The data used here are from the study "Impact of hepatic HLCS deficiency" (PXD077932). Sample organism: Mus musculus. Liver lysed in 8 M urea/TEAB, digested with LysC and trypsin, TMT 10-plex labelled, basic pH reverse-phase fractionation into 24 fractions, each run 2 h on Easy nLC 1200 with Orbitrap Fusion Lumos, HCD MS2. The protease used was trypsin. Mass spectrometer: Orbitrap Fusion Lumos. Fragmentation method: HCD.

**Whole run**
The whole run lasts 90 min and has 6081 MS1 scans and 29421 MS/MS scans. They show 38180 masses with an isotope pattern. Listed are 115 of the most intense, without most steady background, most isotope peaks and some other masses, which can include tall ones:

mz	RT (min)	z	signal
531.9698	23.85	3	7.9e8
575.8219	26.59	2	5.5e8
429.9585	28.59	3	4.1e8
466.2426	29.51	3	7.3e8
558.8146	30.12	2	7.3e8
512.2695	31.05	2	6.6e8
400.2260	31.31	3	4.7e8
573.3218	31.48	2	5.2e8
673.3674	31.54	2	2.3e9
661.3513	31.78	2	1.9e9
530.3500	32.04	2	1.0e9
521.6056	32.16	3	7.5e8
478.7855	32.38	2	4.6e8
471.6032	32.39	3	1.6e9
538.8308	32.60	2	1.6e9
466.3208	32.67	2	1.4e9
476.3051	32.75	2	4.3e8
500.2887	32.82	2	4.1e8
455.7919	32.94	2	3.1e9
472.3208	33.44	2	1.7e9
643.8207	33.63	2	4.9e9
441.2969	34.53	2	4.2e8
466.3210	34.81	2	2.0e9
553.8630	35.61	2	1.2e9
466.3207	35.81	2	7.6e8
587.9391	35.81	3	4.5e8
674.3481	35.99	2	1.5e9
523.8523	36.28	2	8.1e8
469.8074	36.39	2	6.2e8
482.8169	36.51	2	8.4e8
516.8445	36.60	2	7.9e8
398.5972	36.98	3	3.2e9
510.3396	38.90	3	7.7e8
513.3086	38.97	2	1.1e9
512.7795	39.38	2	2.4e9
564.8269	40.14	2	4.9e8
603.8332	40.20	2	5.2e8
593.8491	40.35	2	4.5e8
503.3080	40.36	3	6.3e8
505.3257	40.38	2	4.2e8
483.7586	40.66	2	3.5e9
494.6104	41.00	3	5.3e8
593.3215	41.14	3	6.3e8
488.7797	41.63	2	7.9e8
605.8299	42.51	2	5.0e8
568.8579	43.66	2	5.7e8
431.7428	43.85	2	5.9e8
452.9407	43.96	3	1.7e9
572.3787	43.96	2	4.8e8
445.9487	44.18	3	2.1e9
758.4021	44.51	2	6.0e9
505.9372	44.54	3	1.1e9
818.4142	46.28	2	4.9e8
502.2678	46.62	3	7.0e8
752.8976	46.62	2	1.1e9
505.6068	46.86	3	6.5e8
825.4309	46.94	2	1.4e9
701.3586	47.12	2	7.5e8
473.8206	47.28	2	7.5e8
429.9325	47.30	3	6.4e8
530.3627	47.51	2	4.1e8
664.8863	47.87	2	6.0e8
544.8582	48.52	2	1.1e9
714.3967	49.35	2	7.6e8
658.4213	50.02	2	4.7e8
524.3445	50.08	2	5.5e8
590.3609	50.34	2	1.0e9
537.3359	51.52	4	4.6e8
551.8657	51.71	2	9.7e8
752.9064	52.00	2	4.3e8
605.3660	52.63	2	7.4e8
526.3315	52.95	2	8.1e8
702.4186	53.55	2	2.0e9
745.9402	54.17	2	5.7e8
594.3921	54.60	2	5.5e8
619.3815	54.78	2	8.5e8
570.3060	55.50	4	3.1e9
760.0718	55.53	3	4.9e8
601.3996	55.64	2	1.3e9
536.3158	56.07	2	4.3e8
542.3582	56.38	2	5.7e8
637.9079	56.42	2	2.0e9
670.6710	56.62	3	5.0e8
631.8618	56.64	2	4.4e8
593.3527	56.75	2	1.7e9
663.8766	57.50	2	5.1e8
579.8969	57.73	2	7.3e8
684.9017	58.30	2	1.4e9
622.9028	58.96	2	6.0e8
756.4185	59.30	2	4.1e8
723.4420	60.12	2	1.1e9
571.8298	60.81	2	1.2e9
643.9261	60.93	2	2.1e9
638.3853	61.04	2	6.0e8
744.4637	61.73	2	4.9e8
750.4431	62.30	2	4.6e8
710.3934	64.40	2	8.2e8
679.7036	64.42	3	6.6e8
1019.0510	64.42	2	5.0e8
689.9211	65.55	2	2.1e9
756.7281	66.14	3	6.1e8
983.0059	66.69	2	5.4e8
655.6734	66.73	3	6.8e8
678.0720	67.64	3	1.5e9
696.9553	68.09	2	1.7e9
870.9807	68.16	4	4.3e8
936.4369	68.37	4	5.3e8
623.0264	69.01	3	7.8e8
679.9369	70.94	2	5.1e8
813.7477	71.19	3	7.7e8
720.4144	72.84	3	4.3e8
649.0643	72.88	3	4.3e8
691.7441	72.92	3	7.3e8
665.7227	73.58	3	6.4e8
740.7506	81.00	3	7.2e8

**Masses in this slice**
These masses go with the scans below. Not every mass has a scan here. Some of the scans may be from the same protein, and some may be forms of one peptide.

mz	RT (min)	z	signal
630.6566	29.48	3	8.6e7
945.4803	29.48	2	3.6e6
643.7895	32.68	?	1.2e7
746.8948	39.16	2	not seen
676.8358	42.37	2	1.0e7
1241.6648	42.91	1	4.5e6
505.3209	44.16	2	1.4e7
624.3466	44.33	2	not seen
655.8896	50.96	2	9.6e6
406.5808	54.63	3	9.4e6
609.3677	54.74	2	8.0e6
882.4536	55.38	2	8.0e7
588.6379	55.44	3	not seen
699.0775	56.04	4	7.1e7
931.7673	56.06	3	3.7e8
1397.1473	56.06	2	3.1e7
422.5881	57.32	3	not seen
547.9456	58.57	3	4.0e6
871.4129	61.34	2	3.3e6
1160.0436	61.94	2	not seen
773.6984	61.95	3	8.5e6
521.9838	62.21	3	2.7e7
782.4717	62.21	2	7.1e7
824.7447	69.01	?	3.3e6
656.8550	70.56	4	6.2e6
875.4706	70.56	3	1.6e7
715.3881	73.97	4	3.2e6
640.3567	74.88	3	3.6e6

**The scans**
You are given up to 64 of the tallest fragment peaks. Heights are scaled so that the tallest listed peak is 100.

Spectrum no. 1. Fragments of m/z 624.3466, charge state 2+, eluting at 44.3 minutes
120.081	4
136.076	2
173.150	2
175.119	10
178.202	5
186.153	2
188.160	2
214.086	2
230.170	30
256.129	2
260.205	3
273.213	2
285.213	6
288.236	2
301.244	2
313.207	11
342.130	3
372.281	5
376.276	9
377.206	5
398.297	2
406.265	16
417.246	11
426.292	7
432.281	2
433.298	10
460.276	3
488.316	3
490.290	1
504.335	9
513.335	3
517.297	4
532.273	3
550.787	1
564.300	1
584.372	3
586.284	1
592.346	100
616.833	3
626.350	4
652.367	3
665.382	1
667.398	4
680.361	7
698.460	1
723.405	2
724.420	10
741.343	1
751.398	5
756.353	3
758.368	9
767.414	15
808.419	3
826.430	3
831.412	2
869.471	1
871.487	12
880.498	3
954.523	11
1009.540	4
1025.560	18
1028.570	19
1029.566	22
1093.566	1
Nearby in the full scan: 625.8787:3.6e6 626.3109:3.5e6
Match: (tmt)-M(ox)FGYAGK(tmt) (confidence 90%)
Labelled peaks:
m/z 120.081: imm F
m/z 136.076: imm Y
m/z 230.170: cleaved tag
m/z 376.276: y1
m/z 377.206: b1
m/z 433.298: y2
m/z 460.276: b2-CH4SO
m/z 504.335: y3
m/z 517.297: b3-CH4SO
m/z 592.346: prec-CH4SO^2
m/z 667.398: y4
m/z 680.361: b4-CH4SO
m/z 724.420: y5
m/z 751.398: b5-CH4SO
m/z 808.419: b6-CH4SO
m/z 871.487: y6

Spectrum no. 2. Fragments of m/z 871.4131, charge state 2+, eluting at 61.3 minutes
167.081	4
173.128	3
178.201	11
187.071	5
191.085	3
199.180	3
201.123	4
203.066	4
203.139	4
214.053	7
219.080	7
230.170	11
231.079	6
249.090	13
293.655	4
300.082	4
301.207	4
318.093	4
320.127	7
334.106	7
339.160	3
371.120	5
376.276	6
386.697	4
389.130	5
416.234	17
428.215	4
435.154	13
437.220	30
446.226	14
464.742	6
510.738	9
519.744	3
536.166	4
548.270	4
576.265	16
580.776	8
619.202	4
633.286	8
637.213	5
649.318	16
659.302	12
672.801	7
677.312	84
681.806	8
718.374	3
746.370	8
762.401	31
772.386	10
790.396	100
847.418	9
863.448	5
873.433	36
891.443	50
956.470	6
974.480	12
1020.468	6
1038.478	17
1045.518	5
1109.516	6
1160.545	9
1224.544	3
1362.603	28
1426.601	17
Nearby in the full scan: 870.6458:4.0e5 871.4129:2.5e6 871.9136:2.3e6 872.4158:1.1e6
Match: (tmt)-ADC(cam)TITM(ox)ADSDLLA (confidence 99%)
Labelled peaks:
m/z 187.071: AD internal
m/z 191.085: M(ox)A-CO internal
m/z 203.066: DS internal
m/z 203.139: y2
m/z 219.080: M(ox)A internal
m/z 230.170: cleaved tag
m/z 231.079: TM(ox)-H2O internal
m/z 249.090: TM(ox) internal
m/z 300.082: DSD-H2O internal
m/z 301.207: b1
m/z 318.093: DSD internal
m/z 320.127: TM(ox)A internal
m/z 334.106: M(ox)AD internal
m/z 389.130: ADSD internal
m/z 416.234: b2
m/z 435.154: TM(ox)AD internal
m/z 548.270: a3
m/z 576.265: b3
m/z 649.318: a4
m/z 659.302: b4-H2O
m/z 677.312: b4
m/z 762.401: a5
m/z 772.386: b5-H2O
m/z 790.396: b5
m/z 863.448: a6
m/z 873.433: b6-H2O
m/z 891.443: b6
m/z 974.480: b7-CH4SO
m/z 1020.468: b7-H2O
m/z 1038.478: b7
m/z 1045.518: b8-CH4SO
m/z 1109.516: b8
m/z 1160.545: b9-CH4SO
m/z 1224.544: b9
m/z 1362.603: b11-CH4SO
m/z 1426.601: b11

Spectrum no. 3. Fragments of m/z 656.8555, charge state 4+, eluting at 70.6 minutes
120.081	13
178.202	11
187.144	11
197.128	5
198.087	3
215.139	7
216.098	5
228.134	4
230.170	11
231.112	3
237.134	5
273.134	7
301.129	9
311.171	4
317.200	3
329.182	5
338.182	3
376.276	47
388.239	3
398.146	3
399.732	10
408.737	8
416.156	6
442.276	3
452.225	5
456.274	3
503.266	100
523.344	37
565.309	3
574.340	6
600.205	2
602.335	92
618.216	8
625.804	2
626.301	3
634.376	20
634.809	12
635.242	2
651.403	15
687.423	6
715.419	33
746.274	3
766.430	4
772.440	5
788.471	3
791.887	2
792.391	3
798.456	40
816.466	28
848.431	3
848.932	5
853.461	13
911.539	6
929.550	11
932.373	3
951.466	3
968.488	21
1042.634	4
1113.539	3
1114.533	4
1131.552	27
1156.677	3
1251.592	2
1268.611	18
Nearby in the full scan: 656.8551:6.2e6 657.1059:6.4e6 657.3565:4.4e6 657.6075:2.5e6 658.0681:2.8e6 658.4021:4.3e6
Match: (tmt)-GTDVITLLNTVHYDSDQFK(tmt) (confidence 99%)
Labelled peaks:
m/z 120.081: imm F
m/z 187.144: IT-CO internal
m/z 197.128: IT-H2O internal
m/z 198.087: NT-H2O internal
m/z 215.139: IT internal
m/z 216.098: NT internal
m/z 228.134: LN internal
m/z 230.170: cleaved tag
m/z 237.134: VH internal
m/z 273.134: HY-CO internal
m/z 301.129: HY internal
m/z 311.171: LNT-H2O internal
m/z 329.182: LNT internal
m/z 338.182: TVH internal
m/z 376.276: y1
m/z 388.239: b2
m/z 416.156: HYD internal
m/z 452.225: NTVH internal
m/z 503.266: b3
m/z 523.344: y2
m/z 574.340: a4
m/z 602.335: b4
m/z 625.804: y8-H2O^2
m/z 626.301: y8-NH3^2
m/z 634.376: y3-NH3
m/z 634.809: y8^2
m/z 651.403: y3
m/z 687.423: a5
m/z 715.419: b5
m/z 766.430: y4
m/z 788.471: a6
m/z 791.887: y11^2
m/z 792.391: y11^2 iso1
m/z 798.456: b6-H2O
m/z 816.466: b6
m/z 848.431: y12^2
m/z 848.932: y12^2 iso1
m/z 853.461: y5
m/z 911.539: b7-H2O
m/z 929.550: b7
m/z 951.466: y6-NH3
m/z 968.488: y6
m/z 1042.634: b8
m/z 1113.539: y7-H2O
m/z 1114.533: y7-NH3
m/z 1131.552: y7
m/z 1156.677: b9
m/z 1251.592: y8-NH3
m/z 1268.611: y8

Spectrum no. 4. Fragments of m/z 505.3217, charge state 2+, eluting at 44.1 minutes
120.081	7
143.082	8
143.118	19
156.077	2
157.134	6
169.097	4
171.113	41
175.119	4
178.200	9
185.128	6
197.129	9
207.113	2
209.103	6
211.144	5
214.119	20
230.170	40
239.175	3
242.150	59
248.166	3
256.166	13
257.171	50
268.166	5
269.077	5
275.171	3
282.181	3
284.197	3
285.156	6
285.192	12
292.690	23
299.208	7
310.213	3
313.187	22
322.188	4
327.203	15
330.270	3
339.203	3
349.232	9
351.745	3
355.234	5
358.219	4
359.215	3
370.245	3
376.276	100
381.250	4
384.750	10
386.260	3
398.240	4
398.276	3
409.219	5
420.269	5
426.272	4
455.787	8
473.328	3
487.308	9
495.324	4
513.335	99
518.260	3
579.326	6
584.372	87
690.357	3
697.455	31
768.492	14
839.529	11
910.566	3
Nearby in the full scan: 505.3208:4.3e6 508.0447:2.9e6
Match: no confident match

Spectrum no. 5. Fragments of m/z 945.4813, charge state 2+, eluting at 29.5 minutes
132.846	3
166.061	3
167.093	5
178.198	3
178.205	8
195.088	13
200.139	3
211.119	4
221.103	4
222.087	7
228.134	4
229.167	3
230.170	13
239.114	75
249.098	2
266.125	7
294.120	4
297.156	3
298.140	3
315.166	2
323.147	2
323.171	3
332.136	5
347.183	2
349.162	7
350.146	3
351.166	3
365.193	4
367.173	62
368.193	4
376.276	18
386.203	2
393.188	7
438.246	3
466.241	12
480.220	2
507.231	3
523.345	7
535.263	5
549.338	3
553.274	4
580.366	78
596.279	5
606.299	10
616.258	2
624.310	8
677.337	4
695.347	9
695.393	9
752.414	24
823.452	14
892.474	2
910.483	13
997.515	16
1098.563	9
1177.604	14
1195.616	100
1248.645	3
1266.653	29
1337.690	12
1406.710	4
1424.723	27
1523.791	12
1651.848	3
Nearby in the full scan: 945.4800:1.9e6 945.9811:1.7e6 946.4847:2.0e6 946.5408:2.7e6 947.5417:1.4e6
Match: THQVSAAPTSSAGDGFK(tmt) (confidence 99%)
Labelled peaks:
m/z 200.139: QV-CO internal
m/z 211.119: a2
m/z 221.103: b2-H2O
m/z 228.134: QV internal
m/z 230.170: cleaved tag
m/z 239.114: b2
m/z 266.125: HQ internal
m/z 297.156: QVS-H2O internal
m/z 315.166: QVS internal
m/z 349.162: b3-H2O
m/z 350.146: b3-NH3
m/z 365.193: HQV internal
m/z 367.173: b3
m/z 376.276: y1
m/z 386.203: QVSA internal
m/z 438.246: a4
m/z 466.241: b4
m/z 523.345: y2
m/z 535.263: b5-H2O
m/z 553.274: b5
m/z 580.366: y3
m/z 606.299: b6-H2O
m/z 624.310: b6
m/z 677.337: b7-H2O
m/z 695.347: b7
m/z 695.393: y4
m/z 752.414: y5
m/z 823.452: y6
m/z 892.474: y7-H2O
m/z 910.483: y7
m/z 997.515: y8
m/z 1098.563: y9
m/z 1177.604: y10-H2O
m/z 1195.616: y10
m/z 1248.645: y11-H2O
m/z 1266.653: y11
m/z 1337.690: y12
m/z 1406.710: y13-H2O
m/z 1424.723: y13
m/z 1523.791: y14
m/z 1651.848: y15

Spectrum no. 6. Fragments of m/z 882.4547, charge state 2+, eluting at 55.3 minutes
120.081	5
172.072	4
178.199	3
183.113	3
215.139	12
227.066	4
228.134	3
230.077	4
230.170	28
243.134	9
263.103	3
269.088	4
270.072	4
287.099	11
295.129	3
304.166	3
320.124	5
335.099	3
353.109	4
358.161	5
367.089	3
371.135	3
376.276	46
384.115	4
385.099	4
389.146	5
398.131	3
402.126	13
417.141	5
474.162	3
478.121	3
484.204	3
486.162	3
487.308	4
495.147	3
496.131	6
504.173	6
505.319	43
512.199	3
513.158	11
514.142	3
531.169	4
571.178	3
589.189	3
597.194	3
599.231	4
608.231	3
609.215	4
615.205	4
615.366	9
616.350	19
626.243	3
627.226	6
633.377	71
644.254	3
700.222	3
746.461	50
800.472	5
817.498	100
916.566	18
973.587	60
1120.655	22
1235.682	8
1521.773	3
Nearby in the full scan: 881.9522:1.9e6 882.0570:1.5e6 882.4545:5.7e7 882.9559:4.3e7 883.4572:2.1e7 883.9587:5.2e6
Match: IEDGNDFGVAIQEK(tmt) (confidence 99%)
Labelled peaks:
m/z 120.081: imm F
m/z 172.072: GN internal
m/z 215.139: a2
m/z 228.134: GVA internal
m/z 230.077: ND internal
m/z 230.170: cleaved tag
m/z 243.134: b2
m/z 263.103: DF internal
m/z 287.099: DGN internal
m/z 304.166: FGV internal
m/z 320.124: DFG internal
m/z 358.161: b3
m/z 376.276: y1
m/z 402.126: DGND internal
m/z 487.308: y2-H2O
m/z 505.319: y2
m/z 512.199: b5-NH3
m/z 615.366: y3-H2O
m/z 616.350: y3-NH3
m/z 626.243: b6-H2O
m/z 627.226: b6-NH3
m/z 633.377: y3
m/z 644.254: b6
m/z 746.461: y4
m/z 800.472: y5-NH3
m/z 817.498: y5
m/z 916.566: y6
m/z 973.587: y7
m/z 1120.655: y8
m/z 1235.682: y9
m/z 1521.773: y12

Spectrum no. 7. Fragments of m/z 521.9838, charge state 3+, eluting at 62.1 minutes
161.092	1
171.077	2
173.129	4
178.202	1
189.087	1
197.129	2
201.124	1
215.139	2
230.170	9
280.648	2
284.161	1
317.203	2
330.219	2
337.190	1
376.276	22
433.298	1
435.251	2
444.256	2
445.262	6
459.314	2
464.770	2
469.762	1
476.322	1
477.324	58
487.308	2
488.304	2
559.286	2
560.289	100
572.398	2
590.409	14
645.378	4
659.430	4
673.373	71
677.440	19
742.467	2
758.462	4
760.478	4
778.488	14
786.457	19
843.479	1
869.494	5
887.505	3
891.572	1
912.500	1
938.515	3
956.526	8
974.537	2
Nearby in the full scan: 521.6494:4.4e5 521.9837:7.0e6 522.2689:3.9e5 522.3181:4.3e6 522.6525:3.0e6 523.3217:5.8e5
Match: (tmt)-SQDLLTSLTK(tmt) (confidence 99%)
Labelled peaks:
m/z 161.092: TS-CO internal
m/z 171.077: TS-H2O internal
m/z 173.129: SL-CO internal
m/z 189.087: TS internal
m/z 197.129: LT-H2O internal
m/z 201.124: SL internal
m/z 215.139: LT internal
m/z 230.170: cleaved tag
m/z 317.203: b1
m/z 330.219: y4-H2O^2
m/z 376.276: y1
m/z 445.262: b2
m/z 459.314: y2-H2O
m/z 477.324: y2
m/z 560.289: b3
m/z 572.398: y3-H2O
m/z 590.409: y3
m/z 645.378: a4
m/z 659.430: y4-H2O
m/z 673.373: b4
m/z 677.440: y4
m/z 758.462: a5
m/z 760.478: y5-H2O
m/z 778.488: y5
m/z 786.457: b5
m/z 869.494: b6-H2O
m/z 887.505: b6
m/z 891.572: y6
m/z 956.526: b7-H2O
m/z 974.537: b7

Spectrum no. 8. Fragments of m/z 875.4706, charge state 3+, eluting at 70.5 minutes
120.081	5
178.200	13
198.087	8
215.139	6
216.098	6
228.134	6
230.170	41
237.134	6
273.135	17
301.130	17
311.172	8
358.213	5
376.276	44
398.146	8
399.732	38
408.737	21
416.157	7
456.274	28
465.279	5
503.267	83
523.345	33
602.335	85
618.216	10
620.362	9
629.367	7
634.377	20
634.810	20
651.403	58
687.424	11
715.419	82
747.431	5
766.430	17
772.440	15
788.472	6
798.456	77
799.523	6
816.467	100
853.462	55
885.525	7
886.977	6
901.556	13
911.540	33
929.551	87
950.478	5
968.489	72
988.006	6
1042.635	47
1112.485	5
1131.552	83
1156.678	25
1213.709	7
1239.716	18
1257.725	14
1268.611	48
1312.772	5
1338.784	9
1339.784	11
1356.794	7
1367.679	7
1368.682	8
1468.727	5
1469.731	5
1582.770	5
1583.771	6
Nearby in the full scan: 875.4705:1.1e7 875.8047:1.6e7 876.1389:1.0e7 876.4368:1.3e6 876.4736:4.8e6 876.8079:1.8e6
The same neutral mass as scan 3, in a different charge state and at about the same time. Recurring here: scan 3's y2, y3, y4, y5, y6, y7, y8 and y8^2.
Match: (tmt)-GTDVITLLNTVHYDSDQFK(tmt) (confidence 99%)
Labelled peaks:
m/z 120.081: imm F
m/z 198.087: NT-H2O internal
m/z 215.139: IT internal
m/z 216.098: NT internal
m/z 228.134: LN internal
m/z 230.170: cleaved tag
m/z 237.134: VH internal
m/z 273.135: HY-CO internal
m/z 301.130: HY internal
m/z 376.276: y1
m/z 416.157: HYD internal
m/z 503.267: b3
m/z 523.345: y2
m/z 602.335: b4
m/z 634.377: y3-NH3
m/z 634.810: y8^2
m/z 651.403: y3
m/z 687.424: a5
m/z 715.419: b5
m/z 747.431: b12^2
m/z 766.430: y4
m/z 788.472: a6
m/z 798.456: b6-H2O
m/z 816.467: b6
m/z 853.462: y5
m/z 901.556: a7
m/z 911.540: b7-H2O
m/z 929.551: b7
m/z 950.478: y6-H2O
m/z 968.489: y6
m/z 1042.635: b8
m/z 1131.552: y7
m/z 1156.678: b9
m/z 1239.716: b10-H2O
m/z 1257.725: b10
m/z 1268.611: y8
m/z 1338.784: b11-H2O
m/z 1339.784: b11-H2O iso1
m/z 1356.794: b11
m/z 1367.679: y9
m/z 1368.682: y9 iso1
m/z 1468.727: y10
m/z 1469.731: y10 iso1
m/z 1582.770: y11
m/z 1583.771: y11 iso1

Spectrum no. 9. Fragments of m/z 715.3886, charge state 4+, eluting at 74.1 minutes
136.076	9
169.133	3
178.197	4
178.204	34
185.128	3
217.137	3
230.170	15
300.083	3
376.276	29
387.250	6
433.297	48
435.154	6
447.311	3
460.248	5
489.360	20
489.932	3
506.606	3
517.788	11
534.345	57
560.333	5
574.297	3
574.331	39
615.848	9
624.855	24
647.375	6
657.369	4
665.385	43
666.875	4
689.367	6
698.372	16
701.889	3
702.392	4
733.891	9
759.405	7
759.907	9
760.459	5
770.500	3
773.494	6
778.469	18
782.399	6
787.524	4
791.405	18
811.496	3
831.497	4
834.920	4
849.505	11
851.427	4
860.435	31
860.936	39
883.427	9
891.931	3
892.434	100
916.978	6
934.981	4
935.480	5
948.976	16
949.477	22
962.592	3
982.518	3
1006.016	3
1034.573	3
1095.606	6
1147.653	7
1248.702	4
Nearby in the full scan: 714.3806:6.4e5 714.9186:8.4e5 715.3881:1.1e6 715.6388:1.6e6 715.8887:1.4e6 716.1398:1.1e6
Match: (tmt)-K(tmt)ADC(cam)TITM(ox)ADSDLLALMTGK(tmt) (confidence 99%)
Labelled peaks:
m/z 185.128: LA internal
m/z 230.170: cleaved tag
m/z 376.276: y1
m/z 387.250: b3^2
m/z 433.297: y2
m/z 435.154: TM(ox)AD internal
m/z 517.788: b5^2
m/z 534.345: y3
m/z 574.331: b6^2
m/z 615.848: b7-H2O^2
m/z 624.855: b7^2
m/z 647.375: y4-H2O
m/z 665.385: y4
m/z 689.367: b8-H2O^2
m/z 698.372: b8^2
m/z 733.891: b9^2
m/z 760.459: y5-H2O
m/z 773.494: b3
m/z 778.469: y5
m/z 782.399: b10-H2O^2
m/z 791.405: b10^2
m/z 831.497: y6-H2O
m/z 834.920: b11^2
m/z 849.505: y6
m/z 883.427: b12-H2O^2
m/z 892.434: b12^2
m/z 948.976: b13^2
m/z 949.477: b13^2 iso1
m/z 962.592: y7
m/z 1034.573: b5
m/z 1147.653: b6
m/z 1248.702: b7

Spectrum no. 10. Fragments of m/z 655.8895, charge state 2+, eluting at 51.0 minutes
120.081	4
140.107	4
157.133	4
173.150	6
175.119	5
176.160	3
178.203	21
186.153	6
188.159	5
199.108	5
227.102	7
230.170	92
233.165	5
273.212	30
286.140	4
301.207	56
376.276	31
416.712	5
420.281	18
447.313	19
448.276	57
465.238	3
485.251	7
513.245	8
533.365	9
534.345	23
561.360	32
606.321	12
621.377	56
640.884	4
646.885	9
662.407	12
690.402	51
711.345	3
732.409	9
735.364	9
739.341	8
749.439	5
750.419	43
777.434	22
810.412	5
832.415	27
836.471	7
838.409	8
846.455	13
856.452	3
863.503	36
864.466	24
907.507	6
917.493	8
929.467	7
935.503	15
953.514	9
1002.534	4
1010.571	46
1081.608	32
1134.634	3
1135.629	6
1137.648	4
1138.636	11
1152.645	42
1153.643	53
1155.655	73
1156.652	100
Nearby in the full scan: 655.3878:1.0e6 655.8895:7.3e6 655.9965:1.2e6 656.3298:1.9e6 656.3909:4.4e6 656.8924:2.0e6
Match: (tmt)-AFLESSAK(tmt) (confidence 99%)
Labelled peaks:
m/z 120.081: imm F
m/z 230.170: cleaved tag
m/z 273.212: a1
m/z 301.207: b1
m/z 376.276: y1
m/z 420.281: a2
m/z 447.313: y2
m/z 448.276: b2
m/z 533.365: a3
m/z 534.345: y3
m/z 561.360: b3
m/z 621.377: y4
m/z 646.885: prec-H2O^2
m/z 662.407: a4
m/z 690.402: b4
m/z 732.409: y5-H2O
m/z 749.439: a5
m/z 750.419: y5
m/z 777.434: b5
m/z 836.471: a6
m/z 846.455: b6-H2O
m/z 863.503: y6
m/z 864.466: b6
m/z 907.507: a7
m/z 917.493: b7-H2O
m/z 935.503: b7
m/z 1010.571: y7

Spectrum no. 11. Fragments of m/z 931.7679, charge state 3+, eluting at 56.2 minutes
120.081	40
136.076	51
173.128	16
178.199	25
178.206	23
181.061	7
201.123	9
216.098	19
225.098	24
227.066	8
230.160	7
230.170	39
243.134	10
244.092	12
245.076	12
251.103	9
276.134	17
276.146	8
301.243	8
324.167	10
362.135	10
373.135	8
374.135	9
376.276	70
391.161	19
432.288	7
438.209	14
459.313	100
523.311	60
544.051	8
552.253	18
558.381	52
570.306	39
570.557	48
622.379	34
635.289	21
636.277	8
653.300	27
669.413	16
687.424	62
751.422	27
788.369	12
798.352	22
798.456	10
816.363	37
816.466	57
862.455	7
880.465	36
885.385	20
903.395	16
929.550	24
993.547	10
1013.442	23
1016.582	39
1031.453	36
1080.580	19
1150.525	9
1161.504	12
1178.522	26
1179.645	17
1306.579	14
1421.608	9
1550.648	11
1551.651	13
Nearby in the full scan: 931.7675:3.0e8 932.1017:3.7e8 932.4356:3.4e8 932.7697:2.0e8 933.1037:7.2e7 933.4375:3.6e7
Match: HSVNNTYSQFQDEYSLEEVM(ox)K(tmt) (confidence 99%)
Labelled peaks:
m/z 120.081: imm F
m/z 136.076: imm Y
m/z 173.128: SL-CO internal
m/z 201.123: SL internal
m/z 216.098: NT internal
m/z 225.098: b2
m/z 227.066: DE-H2O internal
m/z 230.170: cleaved tag
m/z 243.134: LE internal
m/z 244.092: QD internal
m/z 245.076: DE internal
m/z 251.103: YS internal
m/z 276.134: QF internal
m/z 324.167: b3
m/z 373.135: QDE internal
m/z 376.276: y1
m/z 391.161: FQD internal
m/z 438.209: b4
m/z 459.313: y2-CH4SO
m/z 523.311: y2
m/z 552.253: b5
m/z 558.381: y3-CH4SO
m/z 622.379: y3
m/z 635.289: b6-H2O
m/z 636.277: b6-NH3
m/z 653.300: b6
m/z 687.424: y4-CH4SO
m/z 751.422: y4
m/z 788.369: a7
m/z 798.352: b7-H2O
m/z 816.363: b7
m/z 816.466: y5-CH4SO
m/z 862.455: y5-H2O
m/z 880.465: y5
m/z 885.385: b8-H2O
m/z 903.395: b8
m/z 929.550: y6-CH4SO
m/z 993.547: y6
m/z 1013.442: b9-H2O
m/z 1016.582: y7-CH4SO
m/z 1031.453: b9
m/z 1080.580: y7
m/z 1150.525: a10
m/z 1161.504: b10-NH3
m/z 1178.522: b10
m/z 1179.645: y8-CH4SO
m/z 1306.579: b11
m/z 1421.608: b12
m/z 1550.648: b13
m/z 1551.651: b13 iso1

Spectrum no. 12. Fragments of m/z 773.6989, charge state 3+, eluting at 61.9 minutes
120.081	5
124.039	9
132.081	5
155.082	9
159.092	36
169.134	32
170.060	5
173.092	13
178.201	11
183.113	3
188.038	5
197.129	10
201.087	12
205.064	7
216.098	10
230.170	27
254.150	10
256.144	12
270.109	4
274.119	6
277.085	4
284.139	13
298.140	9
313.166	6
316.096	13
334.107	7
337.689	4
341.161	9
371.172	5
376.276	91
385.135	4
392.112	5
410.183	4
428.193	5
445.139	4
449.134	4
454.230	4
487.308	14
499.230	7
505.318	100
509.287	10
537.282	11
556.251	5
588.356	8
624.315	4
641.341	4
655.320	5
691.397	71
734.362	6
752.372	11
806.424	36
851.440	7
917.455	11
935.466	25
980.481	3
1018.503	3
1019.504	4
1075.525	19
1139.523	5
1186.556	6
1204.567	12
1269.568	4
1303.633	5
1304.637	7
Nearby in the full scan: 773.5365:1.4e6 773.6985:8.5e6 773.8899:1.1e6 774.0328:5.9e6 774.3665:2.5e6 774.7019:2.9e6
Match: AEPVGPWSQVEGM(ox)EDWEK(tmt) (confidence 98%)
Labelled peaks:
m/z 155.082: GP internal
m/z 159.092: imm W
m/z 169.134: PV-CO internal
m/z 173.092: a2
m/z 197.129: PV internal
m/z 201.087: b2
m/z 205.064: GM(ox) internal
m/z 216.098: SQ internal
m/z 230.170: cleaved tag
m/z 254.150: PVG internal
m/z 256.144: PW-CO internal
m/z 274.119: WS internal
m/z 277.085: M(ox)E internal
m/z 284.139: PW internal
m/z 298.140: b3
m/z 316.096: EGM(ox)-H2O internal
m/z 334.107: EGM(ox) internal
m/z 337.689: y3-NH3^2
m/z 341.161: GPW internal
m/z 371.172: PWS internal
m/z 376.276: y1
m/z 392.112: M(ox)ED internal
m/z 428.193: GPWS internal
m/z 449.134: GM(ox)ED internal
m/z 454.230: b5
m/z 487.308: y2-H2O
m/z 499.230: PWSQ internal
m/z 505.318: y2
m/z 537.282: PVGPW internal
m/z 624.315: PVGPWS internal
m/z 691.397: y3
m/z 806.424: y4
m/z 917.455: y5-H2O
m/z 935.466: y5
m/z 1018.503: y6-CH4SO
m/z 1019.504: y6-CH4SO iso1
m/z 1075.525: y7-CH4SO
m/z 1139.523: y7
m/z 1204.567: y8-CH4SO
m/z 1303.633: y9-CH4SO
m/z 1304.637: y9-CH4SO iso1

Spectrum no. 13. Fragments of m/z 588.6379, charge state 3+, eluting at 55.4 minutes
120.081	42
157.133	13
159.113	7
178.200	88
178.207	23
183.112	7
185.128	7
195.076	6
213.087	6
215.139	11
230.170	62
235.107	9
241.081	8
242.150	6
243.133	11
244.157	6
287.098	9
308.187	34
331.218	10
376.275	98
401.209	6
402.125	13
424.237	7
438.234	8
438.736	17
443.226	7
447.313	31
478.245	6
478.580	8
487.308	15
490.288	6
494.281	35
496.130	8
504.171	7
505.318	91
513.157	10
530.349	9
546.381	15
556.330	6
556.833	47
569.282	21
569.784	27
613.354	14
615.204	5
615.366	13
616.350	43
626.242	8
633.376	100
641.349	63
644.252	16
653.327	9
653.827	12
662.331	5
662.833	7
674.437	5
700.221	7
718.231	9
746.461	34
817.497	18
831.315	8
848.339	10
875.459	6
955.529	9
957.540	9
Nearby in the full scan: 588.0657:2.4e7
The same neutral mass as scan 6, in a different charge state and at about the same time. Recurring here: scan 6's b2, b6, y1, y2, y3, y4 and y5.
Match: IEDGNDFGVAIQEK(tmt) (confidence 99%)
Labelled peaks:
m/z 120.081: imm F
m/z 157.133: AI-CO internal
m/z 185.128: AI internal
m/z 215.139: a2
m/z 230.170: cleaved tag
m/z 242.150: IQ internal
m/z 243.133: b2
m/z 244.157: y2-H2O^2
m/z 287.098: DGN internal
m/z 308.187: y3-H2O^2
m/z 376.275: y1
m/z 402.125: DGND internal
m/z 487.308: y2-H2O
m/z 505.318: y2
m/z 615.366: y3-H2O
m/z 616.350: y3-NH3
m/z 626.242: b6-H2O
m/z 633.376: y3
m/z 644.252: b6
m/z 746.461: y4
m/z 817.497: y5
m/z 831.315: b8-NH3
m/z 848.339: b8

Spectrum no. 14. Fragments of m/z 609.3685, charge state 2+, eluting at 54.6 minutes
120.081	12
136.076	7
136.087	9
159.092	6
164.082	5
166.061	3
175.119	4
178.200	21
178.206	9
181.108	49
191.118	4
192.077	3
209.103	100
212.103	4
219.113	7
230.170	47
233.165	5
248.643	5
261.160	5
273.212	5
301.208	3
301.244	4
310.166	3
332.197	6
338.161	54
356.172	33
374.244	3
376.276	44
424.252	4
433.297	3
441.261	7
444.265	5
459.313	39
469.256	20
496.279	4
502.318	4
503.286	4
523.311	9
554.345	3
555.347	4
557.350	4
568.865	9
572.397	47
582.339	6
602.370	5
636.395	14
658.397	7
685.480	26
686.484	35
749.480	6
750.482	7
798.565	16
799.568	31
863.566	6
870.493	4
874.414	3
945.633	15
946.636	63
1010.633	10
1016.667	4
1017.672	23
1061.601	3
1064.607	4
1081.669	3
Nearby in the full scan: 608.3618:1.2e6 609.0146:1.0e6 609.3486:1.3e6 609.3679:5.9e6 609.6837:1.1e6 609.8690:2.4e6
Match: HAFLILM(ox)K(tmt) (confidence 99%)
Labelled peaks:
m/z 120.081: imm F
m/z 181.108: a2
m/z 209.103: b2
m/z 230.170: cleaved tag
m/z 332.197: AFL internal
m/z 338.161: b3-H2O
m/z 356.172: b3
m/z 374.244: FLI internal
m/z 376.276: y1
m/z 441.261: a4
m/z 459.313: y2-CH4SO
m/z 469.256: b4
m/z 523.311: y2
m/z 554.345: a5
m/z 572.397: y3-CH4SO
m/z 582.339: b5
m/z 636.395: y3
m/z 685.480: y4-CH4SO
m/z 749.480: y4
m/z 798.565: y5-CH4SO
m/z 945.633: y6-CH4SO
m/z 1016.667: y7-CH4SO

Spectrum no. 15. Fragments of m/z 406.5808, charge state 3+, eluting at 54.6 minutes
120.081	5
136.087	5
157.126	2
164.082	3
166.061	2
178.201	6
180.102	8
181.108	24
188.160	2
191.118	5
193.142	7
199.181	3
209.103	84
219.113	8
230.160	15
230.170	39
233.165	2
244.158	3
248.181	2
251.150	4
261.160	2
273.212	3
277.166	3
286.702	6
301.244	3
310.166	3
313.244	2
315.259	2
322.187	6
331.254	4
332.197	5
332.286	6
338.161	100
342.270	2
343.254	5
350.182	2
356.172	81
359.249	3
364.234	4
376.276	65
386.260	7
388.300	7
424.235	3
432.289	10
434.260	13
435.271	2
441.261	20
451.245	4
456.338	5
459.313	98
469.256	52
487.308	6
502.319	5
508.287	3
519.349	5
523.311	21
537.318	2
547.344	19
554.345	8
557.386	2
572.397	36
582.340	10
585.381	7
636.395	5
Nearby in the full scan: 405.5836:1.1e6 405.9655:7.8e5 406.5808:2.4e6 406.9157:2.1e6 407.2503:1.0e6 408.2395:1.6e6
The same neutral mass as scan 14, at another charge and at about the same time. Shared peaks include scan 14's b2, b3, b4, b5, y1, y2 and y3.
Match: HAFLILM(ox)K(tmt) (confidence 99%)
Labelled peaks:
m/z 120.081: imm F
m/z 181.108: a2
m/z 191.118: AF-CO internal
m/z 209.103: b2
m/z 219.113: AF internal
m/z 230.170: cleaved tag
m/z 233.165: FL-CO internal
m/z 261.160: FL internal
m/z 332.197: AFL internal
m/z 338.161: b3-H2O
m/z 356.172: b3
m/z 359.249: y1-NH3
m/z 376.276: y1
m/z 441.261: a4
m/z 451.245: b4-H2O
m/z 459.313: y2-CH4SO
m/z 469.256: b4
m/z 523.311: y2
m/z 554.345: a5
m/z 572.397: y3-CH4SO
m/z 582.340: b5
m/z 636.395: y3

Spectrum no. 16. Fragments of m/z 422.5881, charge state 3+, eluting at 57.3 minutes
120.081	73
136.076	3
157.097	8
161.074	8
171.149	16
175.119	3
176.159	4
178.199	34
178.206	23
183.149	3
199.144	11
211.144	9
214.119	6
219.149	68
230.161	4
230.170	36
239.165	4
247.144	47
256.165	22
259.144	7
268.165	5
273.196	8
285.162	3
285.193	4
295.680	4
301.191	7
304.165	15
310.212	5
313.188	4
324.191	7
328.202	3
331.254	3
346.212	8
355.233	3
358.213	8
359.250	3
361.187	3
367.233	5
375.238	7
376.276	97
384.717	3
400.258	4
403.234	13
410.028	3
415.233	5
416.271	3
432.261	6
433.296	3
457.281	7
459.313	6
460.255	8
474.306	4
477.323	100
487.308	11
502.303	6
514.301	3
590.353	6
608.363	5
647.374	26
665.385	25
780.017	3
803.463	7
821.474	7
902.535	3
Match: VFVVGVGMTK(tmt) (confidence 99%)
Labelled peaks:
m/z 120.081: imm F
m/z 157.097: VG internal
m/z 171.149: VV-CO internal
m/z 199.144: VV internal
m/z 214.119: GVG internal
m/z 219.149: a2
m/z 230.161: y2-H2O^2
m/z 230.170: cleaved tag
m/z 239.165: y2^2
m/z 247.144: b2
m/z 256.165: VVG internal
m/z 295.680: y3-H2O^2
m/z 313.188: VGVG internal
m/z 324.191: y4-H2O^2
m/z 328.202: b3-H2O
m/z 346.212: b3
m/z 355.233: VVGV internal
m/z 359.250: y1-NH3
m/z 376.276: y1
m/z 403.234: FVVG internal
m/z 459.313: y2-H2O
m/z 474.306: a5
m/z 477.323: y2
m/z 502.303: b5
m/z 590.353: y3-H2O
m/z 608.363: y3
m/z 647.374: y4-H2O
m/z 665.385: y4
m/z 803.463: y6-H2O
m/z 821.474: y6
m/z 902.535: y7-H2O

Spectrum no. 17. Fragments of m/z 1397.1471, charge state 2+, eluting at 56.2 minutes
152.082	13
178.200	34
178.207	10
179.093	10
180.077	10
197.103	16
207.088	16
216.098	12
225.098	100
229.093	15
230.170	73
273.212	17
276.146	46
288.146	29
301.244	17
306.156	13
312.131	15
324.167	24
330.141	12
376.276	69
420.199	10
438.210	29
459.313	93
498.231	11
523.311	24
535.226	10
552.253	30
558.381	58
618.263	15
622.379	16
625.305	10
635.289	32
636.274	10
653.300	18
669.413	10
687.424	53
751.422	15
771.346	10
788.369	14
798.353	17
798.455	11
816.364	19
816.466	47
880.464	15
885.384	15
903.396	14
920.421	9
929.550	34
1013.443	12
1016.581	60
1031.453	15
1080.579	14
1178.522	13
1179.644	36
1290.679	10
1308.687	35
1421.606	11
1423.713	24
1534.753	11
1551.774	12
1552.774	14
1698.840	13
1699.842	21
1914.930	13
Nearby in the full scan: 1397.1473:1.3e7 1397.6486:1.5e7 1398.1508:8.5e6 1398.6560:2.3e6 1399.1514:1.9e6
The same neutral mass as scan 11, at another charge and at about the same time. The peaks in common include scan 11's b10, b12, y1, y2, y3, y4, y5 and y7.
Match: HSVNNTYSQFQDEYSLEEVM(ox)K(tmt) (confidence 99%)
Labelled peaks:
m/z 197.103: a2
m/z 207.088: b2-H2O
m/z 225.098: b2
m/z 230.170: cleaved tag
m/z 306.156: b3-H2O
m/z 312.131: NNT-H2O internal
m/z 324.167: b3
m/z 330.141: NNT internal
m/z 376.276: y1
m/z 420.199: b4-H2O
m/z 438.210: b4
m/z 459.313: y2-CH4SO
m/z 523.311: y2
m/z 535.226: b5-NH3
m/z 552.253: b5
m/z 558.381: y3-CH4SO
m/z 622.379: y3
m/z 625.305: a6
m/z 635.289: b6-H2O
m/z 636.274: b6-NH3
m/z 653.300: b6
m/z 687.424: y4-CH4SO
m/z 751.422: y4
m/z 788.369: a7
m/z 798.353: b7-H2O
m/z 816.364: b7
m/z 816.466: y5-CH4SO
m/z 880.464: y5
m/z 885.384: b8-H2O
m/z 903.396: b8
m/z 929.550: y6-CH4SO
m/z 1013.443: b9-H2O
m/z 1016.581: y7-CH4SO
m/z 1031.453: b9
m/z 1080.579: y7
m/z 1178.522: b10
m/z 1179.644: y8-CH4SO
m/z 1308.687: y9-CH4SO
m/z 1421.606: b12
m/z 1423.713: y10-CH4SO
m/z 1551.774: y11-CH4SO
m/z 1552.774: y11-CH4SO iso1
m/z 1698.840: y12-CH4SO
m/z 1699.842: y12-CH4SO iso1

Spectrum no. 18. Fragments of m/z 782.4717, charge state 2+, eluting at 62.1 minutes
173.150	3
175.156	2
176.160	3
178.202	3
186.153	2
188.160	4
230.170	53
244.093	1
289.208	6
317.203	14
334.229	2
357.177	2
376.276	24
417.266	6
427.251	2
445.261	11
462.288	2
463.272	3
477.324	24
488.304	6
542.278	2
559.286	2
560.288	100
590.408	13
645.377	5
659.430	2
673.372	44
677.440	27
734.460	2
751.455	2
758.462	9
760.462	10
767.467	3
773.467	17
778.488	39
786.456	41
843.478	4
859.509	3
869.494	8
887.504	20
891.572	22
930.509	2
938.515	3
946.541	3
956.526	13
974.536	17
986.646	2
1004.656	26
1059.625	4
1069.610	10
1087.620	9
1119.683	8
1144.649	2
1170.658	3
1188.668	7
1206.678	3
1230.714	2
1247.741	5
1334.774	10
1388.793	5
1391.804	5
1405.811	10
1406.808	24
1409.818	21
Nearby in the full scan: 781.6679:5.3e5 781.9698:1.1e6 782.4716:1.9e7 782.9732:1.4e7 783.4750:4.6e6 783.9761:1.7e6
Same neutral mass as scan 7, in a different charge state and at about the same time. Recurring here: scan 7's b6, b7, y1, y2, y3, y4, y5 and y6.
Match: (tmt)-SQDLLTSLTK(tmt) (confidence 99%)
Labelled peaks:
m/z 230.170: cleaved tag
m/z 244.093: QD internal
m/z 289.208: a1
m/z 317.203: b1
m/z 357.177: QDL internal
m/z 376.276: y1
m/z 417.266: a2
m/z 427.251: b2-H2O
m/z 445.261: b2
m/z 477.324: y2
m/z 542.278: b3-H2O
m/z 560.288: b3
m/z 590.408: y3
m/z 645.377: a4
m/z 659.430: y4-H2O
m/z 673.372: b4
m/z 677.440: y4
m/z 758.462: a5
m/z 773.467: prec-H2O^2
m/z 778.488: y5
m/z 786.456: b5
m/z 859.509: a6
m/z 869.494: b6-H2O
m/z 887.504: b6
m/z 891.572: y6
m/z 946.541: a7
m/z 956.526: b7-H2O
m/z 974.536: b7
m/z 986.646: y7-H2O
m/z 1004.656: y7
m/z 1059.625: a8
m/z 1069.610: b8-H2O
m/z 1087.620: b8
m/z 1119.683: y8
m/z 1170.658: b9-H2O
m/z 1188.668: b9
m/z 1230.714: y9-NH3
m/z 1247.741: y9

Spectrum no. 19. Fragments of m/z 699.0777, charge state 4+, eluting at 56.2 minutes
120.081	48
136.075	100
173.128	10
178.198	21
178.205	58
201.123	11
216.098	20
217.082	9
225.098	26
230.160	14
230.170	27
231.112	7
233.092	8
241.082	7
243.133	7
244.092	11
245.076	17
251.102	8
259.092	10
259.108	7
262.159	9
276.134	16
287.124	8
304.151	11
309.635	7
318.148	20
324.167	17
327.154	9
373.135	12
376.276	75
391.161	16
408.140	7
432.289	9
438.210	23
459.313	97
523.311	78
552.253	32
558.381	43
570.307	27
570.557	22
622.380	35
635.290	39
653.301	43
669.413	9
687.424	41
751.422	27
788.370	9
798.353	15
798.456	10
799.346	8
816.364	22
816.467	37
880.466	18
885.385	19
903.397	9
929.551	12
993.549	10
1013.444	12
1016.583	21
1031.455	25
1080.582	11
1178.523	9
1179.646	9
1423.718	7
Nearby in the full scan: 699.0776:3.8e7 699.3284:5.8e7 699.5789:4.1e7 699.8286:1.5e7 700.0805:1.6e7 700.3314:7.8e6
The same neutral mass as scan 11, in a different charge state and at about the same time. Recurring here: scan 11's b10, y1, y2, y3, y4, y5, y6 and y7.
Match: HSVNNTYSQFQDEYSLEEVM(ox)K(tmt) (confidence 99%)
Labelled peaks:
m/z 120.081: imm F
m/z 136.075: imm Y
m/z 173.128: SL-CO internal
m/z 201.123: SL internal
m/z 216.098: NT internal
m/z 217.082: DE-CO internal
m/z 225.098: b2
m/z 230.160: y2-CH4SO^2
m/z 230.170: cleaved tag
m/z 233.092: YS-H2O internal
m/z 241.082: EE-H2O internal
m/z 243.133: LE internal
m/z 244.092: QD internal
m/z 245.076: DE internal
m/z 251.102: YS internal
m/z 259.092: EE internal
m/z 262.159: y2^2
m/z 276.134: QF internal
m/z 318.148: b6-H2O^2
m/z 324.167: b3
m/z 327.154: b6^2
m/z 373.135: QDE internal
m/z 376.276: y1
m/z 391.161: FQD internal
m/z 408.140: DEY internal
m/z 438.210: b4
m/z 459.313: y2-CH4SO
m/z 523.311: y2
m/z 552.253: b5
m/z 558.381: y3-CH4SO
m/z 622.380: y3
m/z 635.290: b6-H2O
m/z 653.301: b6
m/z 687.424: y4-CH4SO
m/z 751.422: y4
m/z 788.370: a7
m/z 798.353: b7-H2O
m/z 816.364: b7
m/z 816.467: y5-CH4SO
m/z 880.466: y5
m/z 885.385: b8-H2O
m/z 903.397: b8
m/z 929.551: y6-CH4SO
m/z 993.549: y6
m/z 1013.444: b9-H2O
m/z 1016.583: y7-CH4SO
m/z 1031.455: b9
m/z 1080.582: y7
m/z 1178.523: b10
m/z 1179.646: y8-CH4SO
m/z 1423.718: y10-CH4SO

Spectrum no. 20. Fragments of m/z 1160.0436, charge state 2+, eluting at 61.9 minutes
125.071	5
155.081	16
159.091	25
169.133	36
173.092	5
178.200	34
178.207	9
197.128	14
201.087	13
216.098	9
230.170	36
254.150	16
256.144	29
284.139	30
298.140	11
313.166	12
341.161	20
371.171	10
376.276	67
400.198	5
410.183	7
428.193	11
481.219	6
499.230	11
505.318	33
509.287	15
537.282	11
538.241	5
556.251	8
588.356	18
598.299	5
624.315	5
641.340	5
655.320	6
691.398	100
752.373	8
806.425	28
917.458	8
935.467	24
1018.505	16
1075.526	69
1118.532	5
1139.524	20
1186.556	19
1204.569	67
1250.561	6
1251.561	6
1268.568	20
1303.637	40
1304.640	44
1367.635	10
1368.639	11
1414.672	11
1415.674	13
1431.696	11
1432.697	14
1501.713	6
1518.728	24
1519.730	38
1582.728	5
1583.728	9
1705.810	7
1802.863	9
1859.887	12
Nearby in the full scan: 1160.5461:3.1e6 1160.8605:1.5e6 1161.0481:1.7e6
The same neutral mass as scan 12, in a different charge state and at about the same time. Recurring here: that scan's b2, b3, y1, y2, y3, y4, y5 and y7.
Match: AEPVGPWSQVEGM(ox)EDWEK(tmt) (confidence 99%)
Labelled peaks:
m/z 159.091: imm W
m/z 173.092: a2
m/z 201.087: b2
m/z 230.170: cleaved tag
m/z 254.150: PVG internal
m/z 298.140: b3
m/z 341.161: GPW internal
m/z 371.171: PWS internal
m/z 376.276: y1
m/z 428.193: GPWS internal
m/z 499.230: PWSQ internal
m/z 505.318: y2
m/z 537.282: PVGPW internal
m/z 598.299: PWSQV internal
m/z 624.315: PVGPWS internal
m/z 691.398: y3
m/z 806.425: y4
m/z 917.458: y5-H2O
m/z 935.467: y5
m/z 1018.505: y6-CH4SO
m/z 1075.526: y7-CH4SO
m/z 1139.524: y7
m/z 1204.569: y8-CH4SO
m/z 1250.561: y8-H2O
m/z 1251.561: y8-H2O iso1
m/z 1268.568: y8
m/z 1303.637: y9-CH4SO
m/z 1304.640: y9-CH4SO iso1
m/z 1367.635: y9
m/z 1368.639: y9 iso1
m/z 1431.696: y10-CH4SO
m/z 1432.697: y10-CH4SO iso1
m/z 1518.728: y11-CH4SO
m/z 1519.730: y11-CH4SO iso1
m/z 1582.728: y11
m/z 1583.728: y11 iso1

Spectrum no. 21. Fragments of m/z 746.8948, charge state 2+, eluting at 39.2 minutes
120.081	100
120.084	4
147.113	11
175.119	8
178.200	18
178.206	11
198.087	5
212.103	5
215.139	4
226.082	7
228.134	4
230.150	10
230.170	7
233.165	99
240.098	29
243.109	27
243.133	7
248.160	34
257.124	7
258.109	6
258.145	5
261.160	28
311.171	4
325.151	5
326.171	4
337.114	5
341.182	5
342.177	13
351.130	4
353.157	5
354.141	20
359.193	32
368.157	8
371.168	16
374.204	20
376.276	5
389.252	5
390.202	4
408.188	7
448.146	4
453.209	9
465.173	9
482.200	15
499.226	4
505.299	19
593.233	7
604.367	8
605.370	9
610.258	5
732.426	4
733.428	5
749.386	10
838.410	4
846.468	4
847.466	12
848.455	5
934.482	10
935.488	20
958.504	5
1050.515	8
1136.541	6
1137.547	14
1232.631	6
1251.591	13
Match: unassigned

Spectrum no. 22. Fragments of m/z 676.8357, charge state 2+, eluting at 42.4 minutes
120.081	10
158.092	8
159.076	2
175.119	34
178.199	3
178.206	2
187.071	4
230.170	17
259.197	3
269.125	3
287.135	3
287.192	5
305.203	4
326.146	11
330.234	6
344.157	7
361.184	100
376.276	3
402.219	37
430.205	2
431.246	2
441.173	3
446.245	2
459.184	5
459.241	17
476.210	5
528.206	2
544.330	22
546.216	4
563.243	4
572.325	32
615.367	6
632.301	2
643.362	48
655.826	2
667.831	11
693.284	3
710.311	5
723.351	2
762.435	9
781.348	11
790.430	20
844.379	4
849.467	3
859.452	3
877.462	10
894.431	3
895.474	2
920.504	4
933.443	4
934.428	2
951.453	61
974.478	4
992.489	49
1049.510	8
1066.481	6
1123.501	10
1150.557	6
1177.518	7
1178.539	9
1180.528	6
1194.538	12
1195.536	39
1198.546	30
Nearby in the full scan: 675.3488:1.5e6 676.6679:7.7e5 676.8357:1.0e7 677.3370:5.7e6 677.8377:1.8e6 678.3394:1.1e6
Match: (tmt)-GN(deam)GIAFSDGER (confidence 99%)
Labelled peaks:
m/z 120.081: imm F
m/z 158.092: y1-NH3
m/z 159.076: GE-CO internal
m/z 175.119: y1
m/z 187.071: GE internal
m/z 230.170: cleaved tag
m/z 259.197: a1
m/z 287.135: y2-NH3
m/z 287.192: b1
m/z 344.157: y3-NH3
m/z 361.184: y3
m/z 402.219: b2
m/z 431.246: a3
m/z 459.184: y4-NH3
m/z 459.241: b3
m/z 476.210: y4
m/z 544.330: a4
m/z 546.216: y5-NH3
m/z 563.243: y5
m/z 572.325: b4
m/z 615.367: a5
m/z 643.362: b5
m/z 667.831: prec-H2O^2
m/z 693.284: y6-NH3
m/z 710.311: y6
m/z 762.435: a6
m/z 781.348: y7
m/z 790.430: b6
m/z 849.467: a7
m/z 859.452: b7-H2O
m/z 877.462: b7
m/z 894.431: y8
m/z 933.443: y9-H2O
m/z 934.428: y9-NH3
m/z 951.453: y9
m/z 974.478: b8-H2O
m/z 992.489: b8
m/z 1049.510: b9
m/z 1066.481: y10

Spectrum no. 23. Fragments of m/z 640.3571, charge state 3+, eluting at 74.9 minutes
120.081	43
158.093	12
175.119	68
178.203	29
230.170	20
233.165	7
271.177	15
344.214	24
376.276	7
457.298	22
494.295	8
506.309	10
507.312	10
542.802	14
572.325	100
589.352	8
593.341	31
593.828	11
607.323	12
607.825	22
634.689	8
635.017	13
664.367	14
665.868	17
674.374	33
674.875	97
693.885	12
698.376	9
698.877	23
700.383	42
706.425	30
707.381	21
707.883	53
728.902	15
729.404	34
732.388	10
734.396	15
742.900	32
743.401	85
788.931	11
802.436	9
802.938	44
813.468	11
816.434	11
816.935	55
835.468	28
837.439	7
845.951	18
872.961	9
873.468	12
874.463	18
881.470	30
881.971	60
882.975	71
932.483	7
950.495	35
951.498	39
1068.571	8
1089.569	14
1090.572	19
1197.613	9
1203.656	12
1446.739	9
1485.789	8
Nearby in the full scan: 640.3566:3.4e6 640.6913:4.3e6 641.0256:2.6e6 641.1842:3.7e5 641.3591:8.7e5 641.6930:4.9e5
Match: (tmt)-NLDQLRDELSAFIR (confidence 99%)
Labelled peaks:
m/z 120.081: imm F
m/z 158.093: y1-NH3
m/z 175.119: y1
m/z 230.170: cleaved tag
m/z 271.177: y2-NH3
m/z 344.214: b1
m/z 457.298: b2
m/z 506.309: y4
m/z 542.802: b7^2
m/z 572.325: b3
m/z 593.341: y5
m/z 607.323: b8^2
m/z 674.374: y11^2
m/z 698.376: b10-H2O^2
m/z 700.383: b4
m/z 706.425: y6
m/z 707.381: b10^2
m/z 742.900: b11^2
m/z 813.468: b5
m/z 816.434: b12^2
m/z 835.468: y7
m/z 932.483: y8-H2O
m/z 950.495: y8
m/z 951.498: y8 iso1
m/z 1089.569: y9-NH3

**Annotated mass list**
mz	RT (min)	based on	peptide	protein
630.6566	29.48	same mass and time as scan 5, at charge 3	THQVSAAPTSSAGDGFK(tmt)	Scp2
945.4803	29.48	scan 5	THQVSAAPTSSAGDGFK(tmt)	Scp2
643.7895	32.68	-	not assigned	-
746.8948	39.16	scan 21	not assigned	-
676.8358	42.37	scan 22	(tmt)-GN(deam)GIAFSDGER	Cyp2f2
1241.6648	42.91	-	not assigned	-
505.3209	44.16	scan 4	not assigned	-
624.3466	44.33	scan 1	(tmt)-M(ox)FGYAGK(tmt)	Scp2
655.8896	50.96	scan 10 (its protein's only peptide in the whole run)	(tmt)-AFLESSAK(tmt)	Rap1a (or a close relative) (rests on one peptide)
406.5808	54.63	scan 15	HAFLILM(ox)K(tmt)	Cyp2f2
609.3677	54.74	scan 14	HAFLILM(ox)K(tmt)	Cyp2f2
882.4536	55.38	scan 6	IEDGNDFGVAIQEK(tmt)	Psme2
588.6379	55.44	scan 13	IEDGNDFGVAIQEK(tmt)	Psme2
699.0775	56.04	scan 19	HSVNNTYSQFQDEYSLEEVM(ox)K(tmt)	Scp2
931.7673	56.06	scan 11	HSVNNTYSQFQDEYSLEEVM(ox)K(tmt)	Scp2
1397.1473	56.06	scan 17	HSVNNTYSQFQDEYSLEEVM(ox)K(tmt)	Scp2
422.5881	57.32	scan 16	VFVVGVGMTK(tmt)	Scp2
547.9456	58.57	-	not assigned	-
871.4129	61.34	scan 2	(tmt)-ADC(cam)TITM(ox)ADSDLLA	Scp2
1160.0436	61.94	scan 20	AEPVGPWSQVEGM(ox)EDWEK(tmt)	Azgp1
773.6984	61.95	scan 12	AEPVGPWSQVEGM(ox)EDWEK(tmt)	Azgp1
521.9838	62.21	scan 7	(tmt)-SQDLLTSLTK(tmt)	Cyp2f2
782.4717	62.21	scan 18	(tmt)-SQDLLTSLTK(tmt)	Cyp2f2
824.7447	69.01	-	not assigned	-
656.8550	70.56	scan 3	(tmt)-GTDVITLLNTVHYDSDQFK(tmt)	Cyp2f2
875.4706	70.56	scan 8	(tmt)-GTDVITLLNTVHYDSDQFK(tmt)	Cyp2f2
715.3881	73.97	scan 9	(tmt)-K(tmt)ADC(cam)TITM(ox)ADSDLLALMTGK(tmt)	Scp2
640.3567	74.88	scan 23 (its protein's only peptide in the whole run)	(tmt)-NLDQLRDELSAFIR	Apoa5 (rests on one peptide)

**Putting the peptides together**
- Scans 1, 2, 5, 9, 11, 16, 17 and 19: 6 peptides of Sterol carrier protein 2 (Scp2, P32020). These scans cover residues 14-23, 162-168, 191-211, 416-432 and 492-511 of its 547 residues.
- Scans 3, 7, 8, 14, 15, 18 and 22: 4 peptides of Cytochrome P450 2F2 (Cyp2f2, P33267). These scans cover residues 48-57, 110-120, 309-316 and 385-403 of its 491 residues.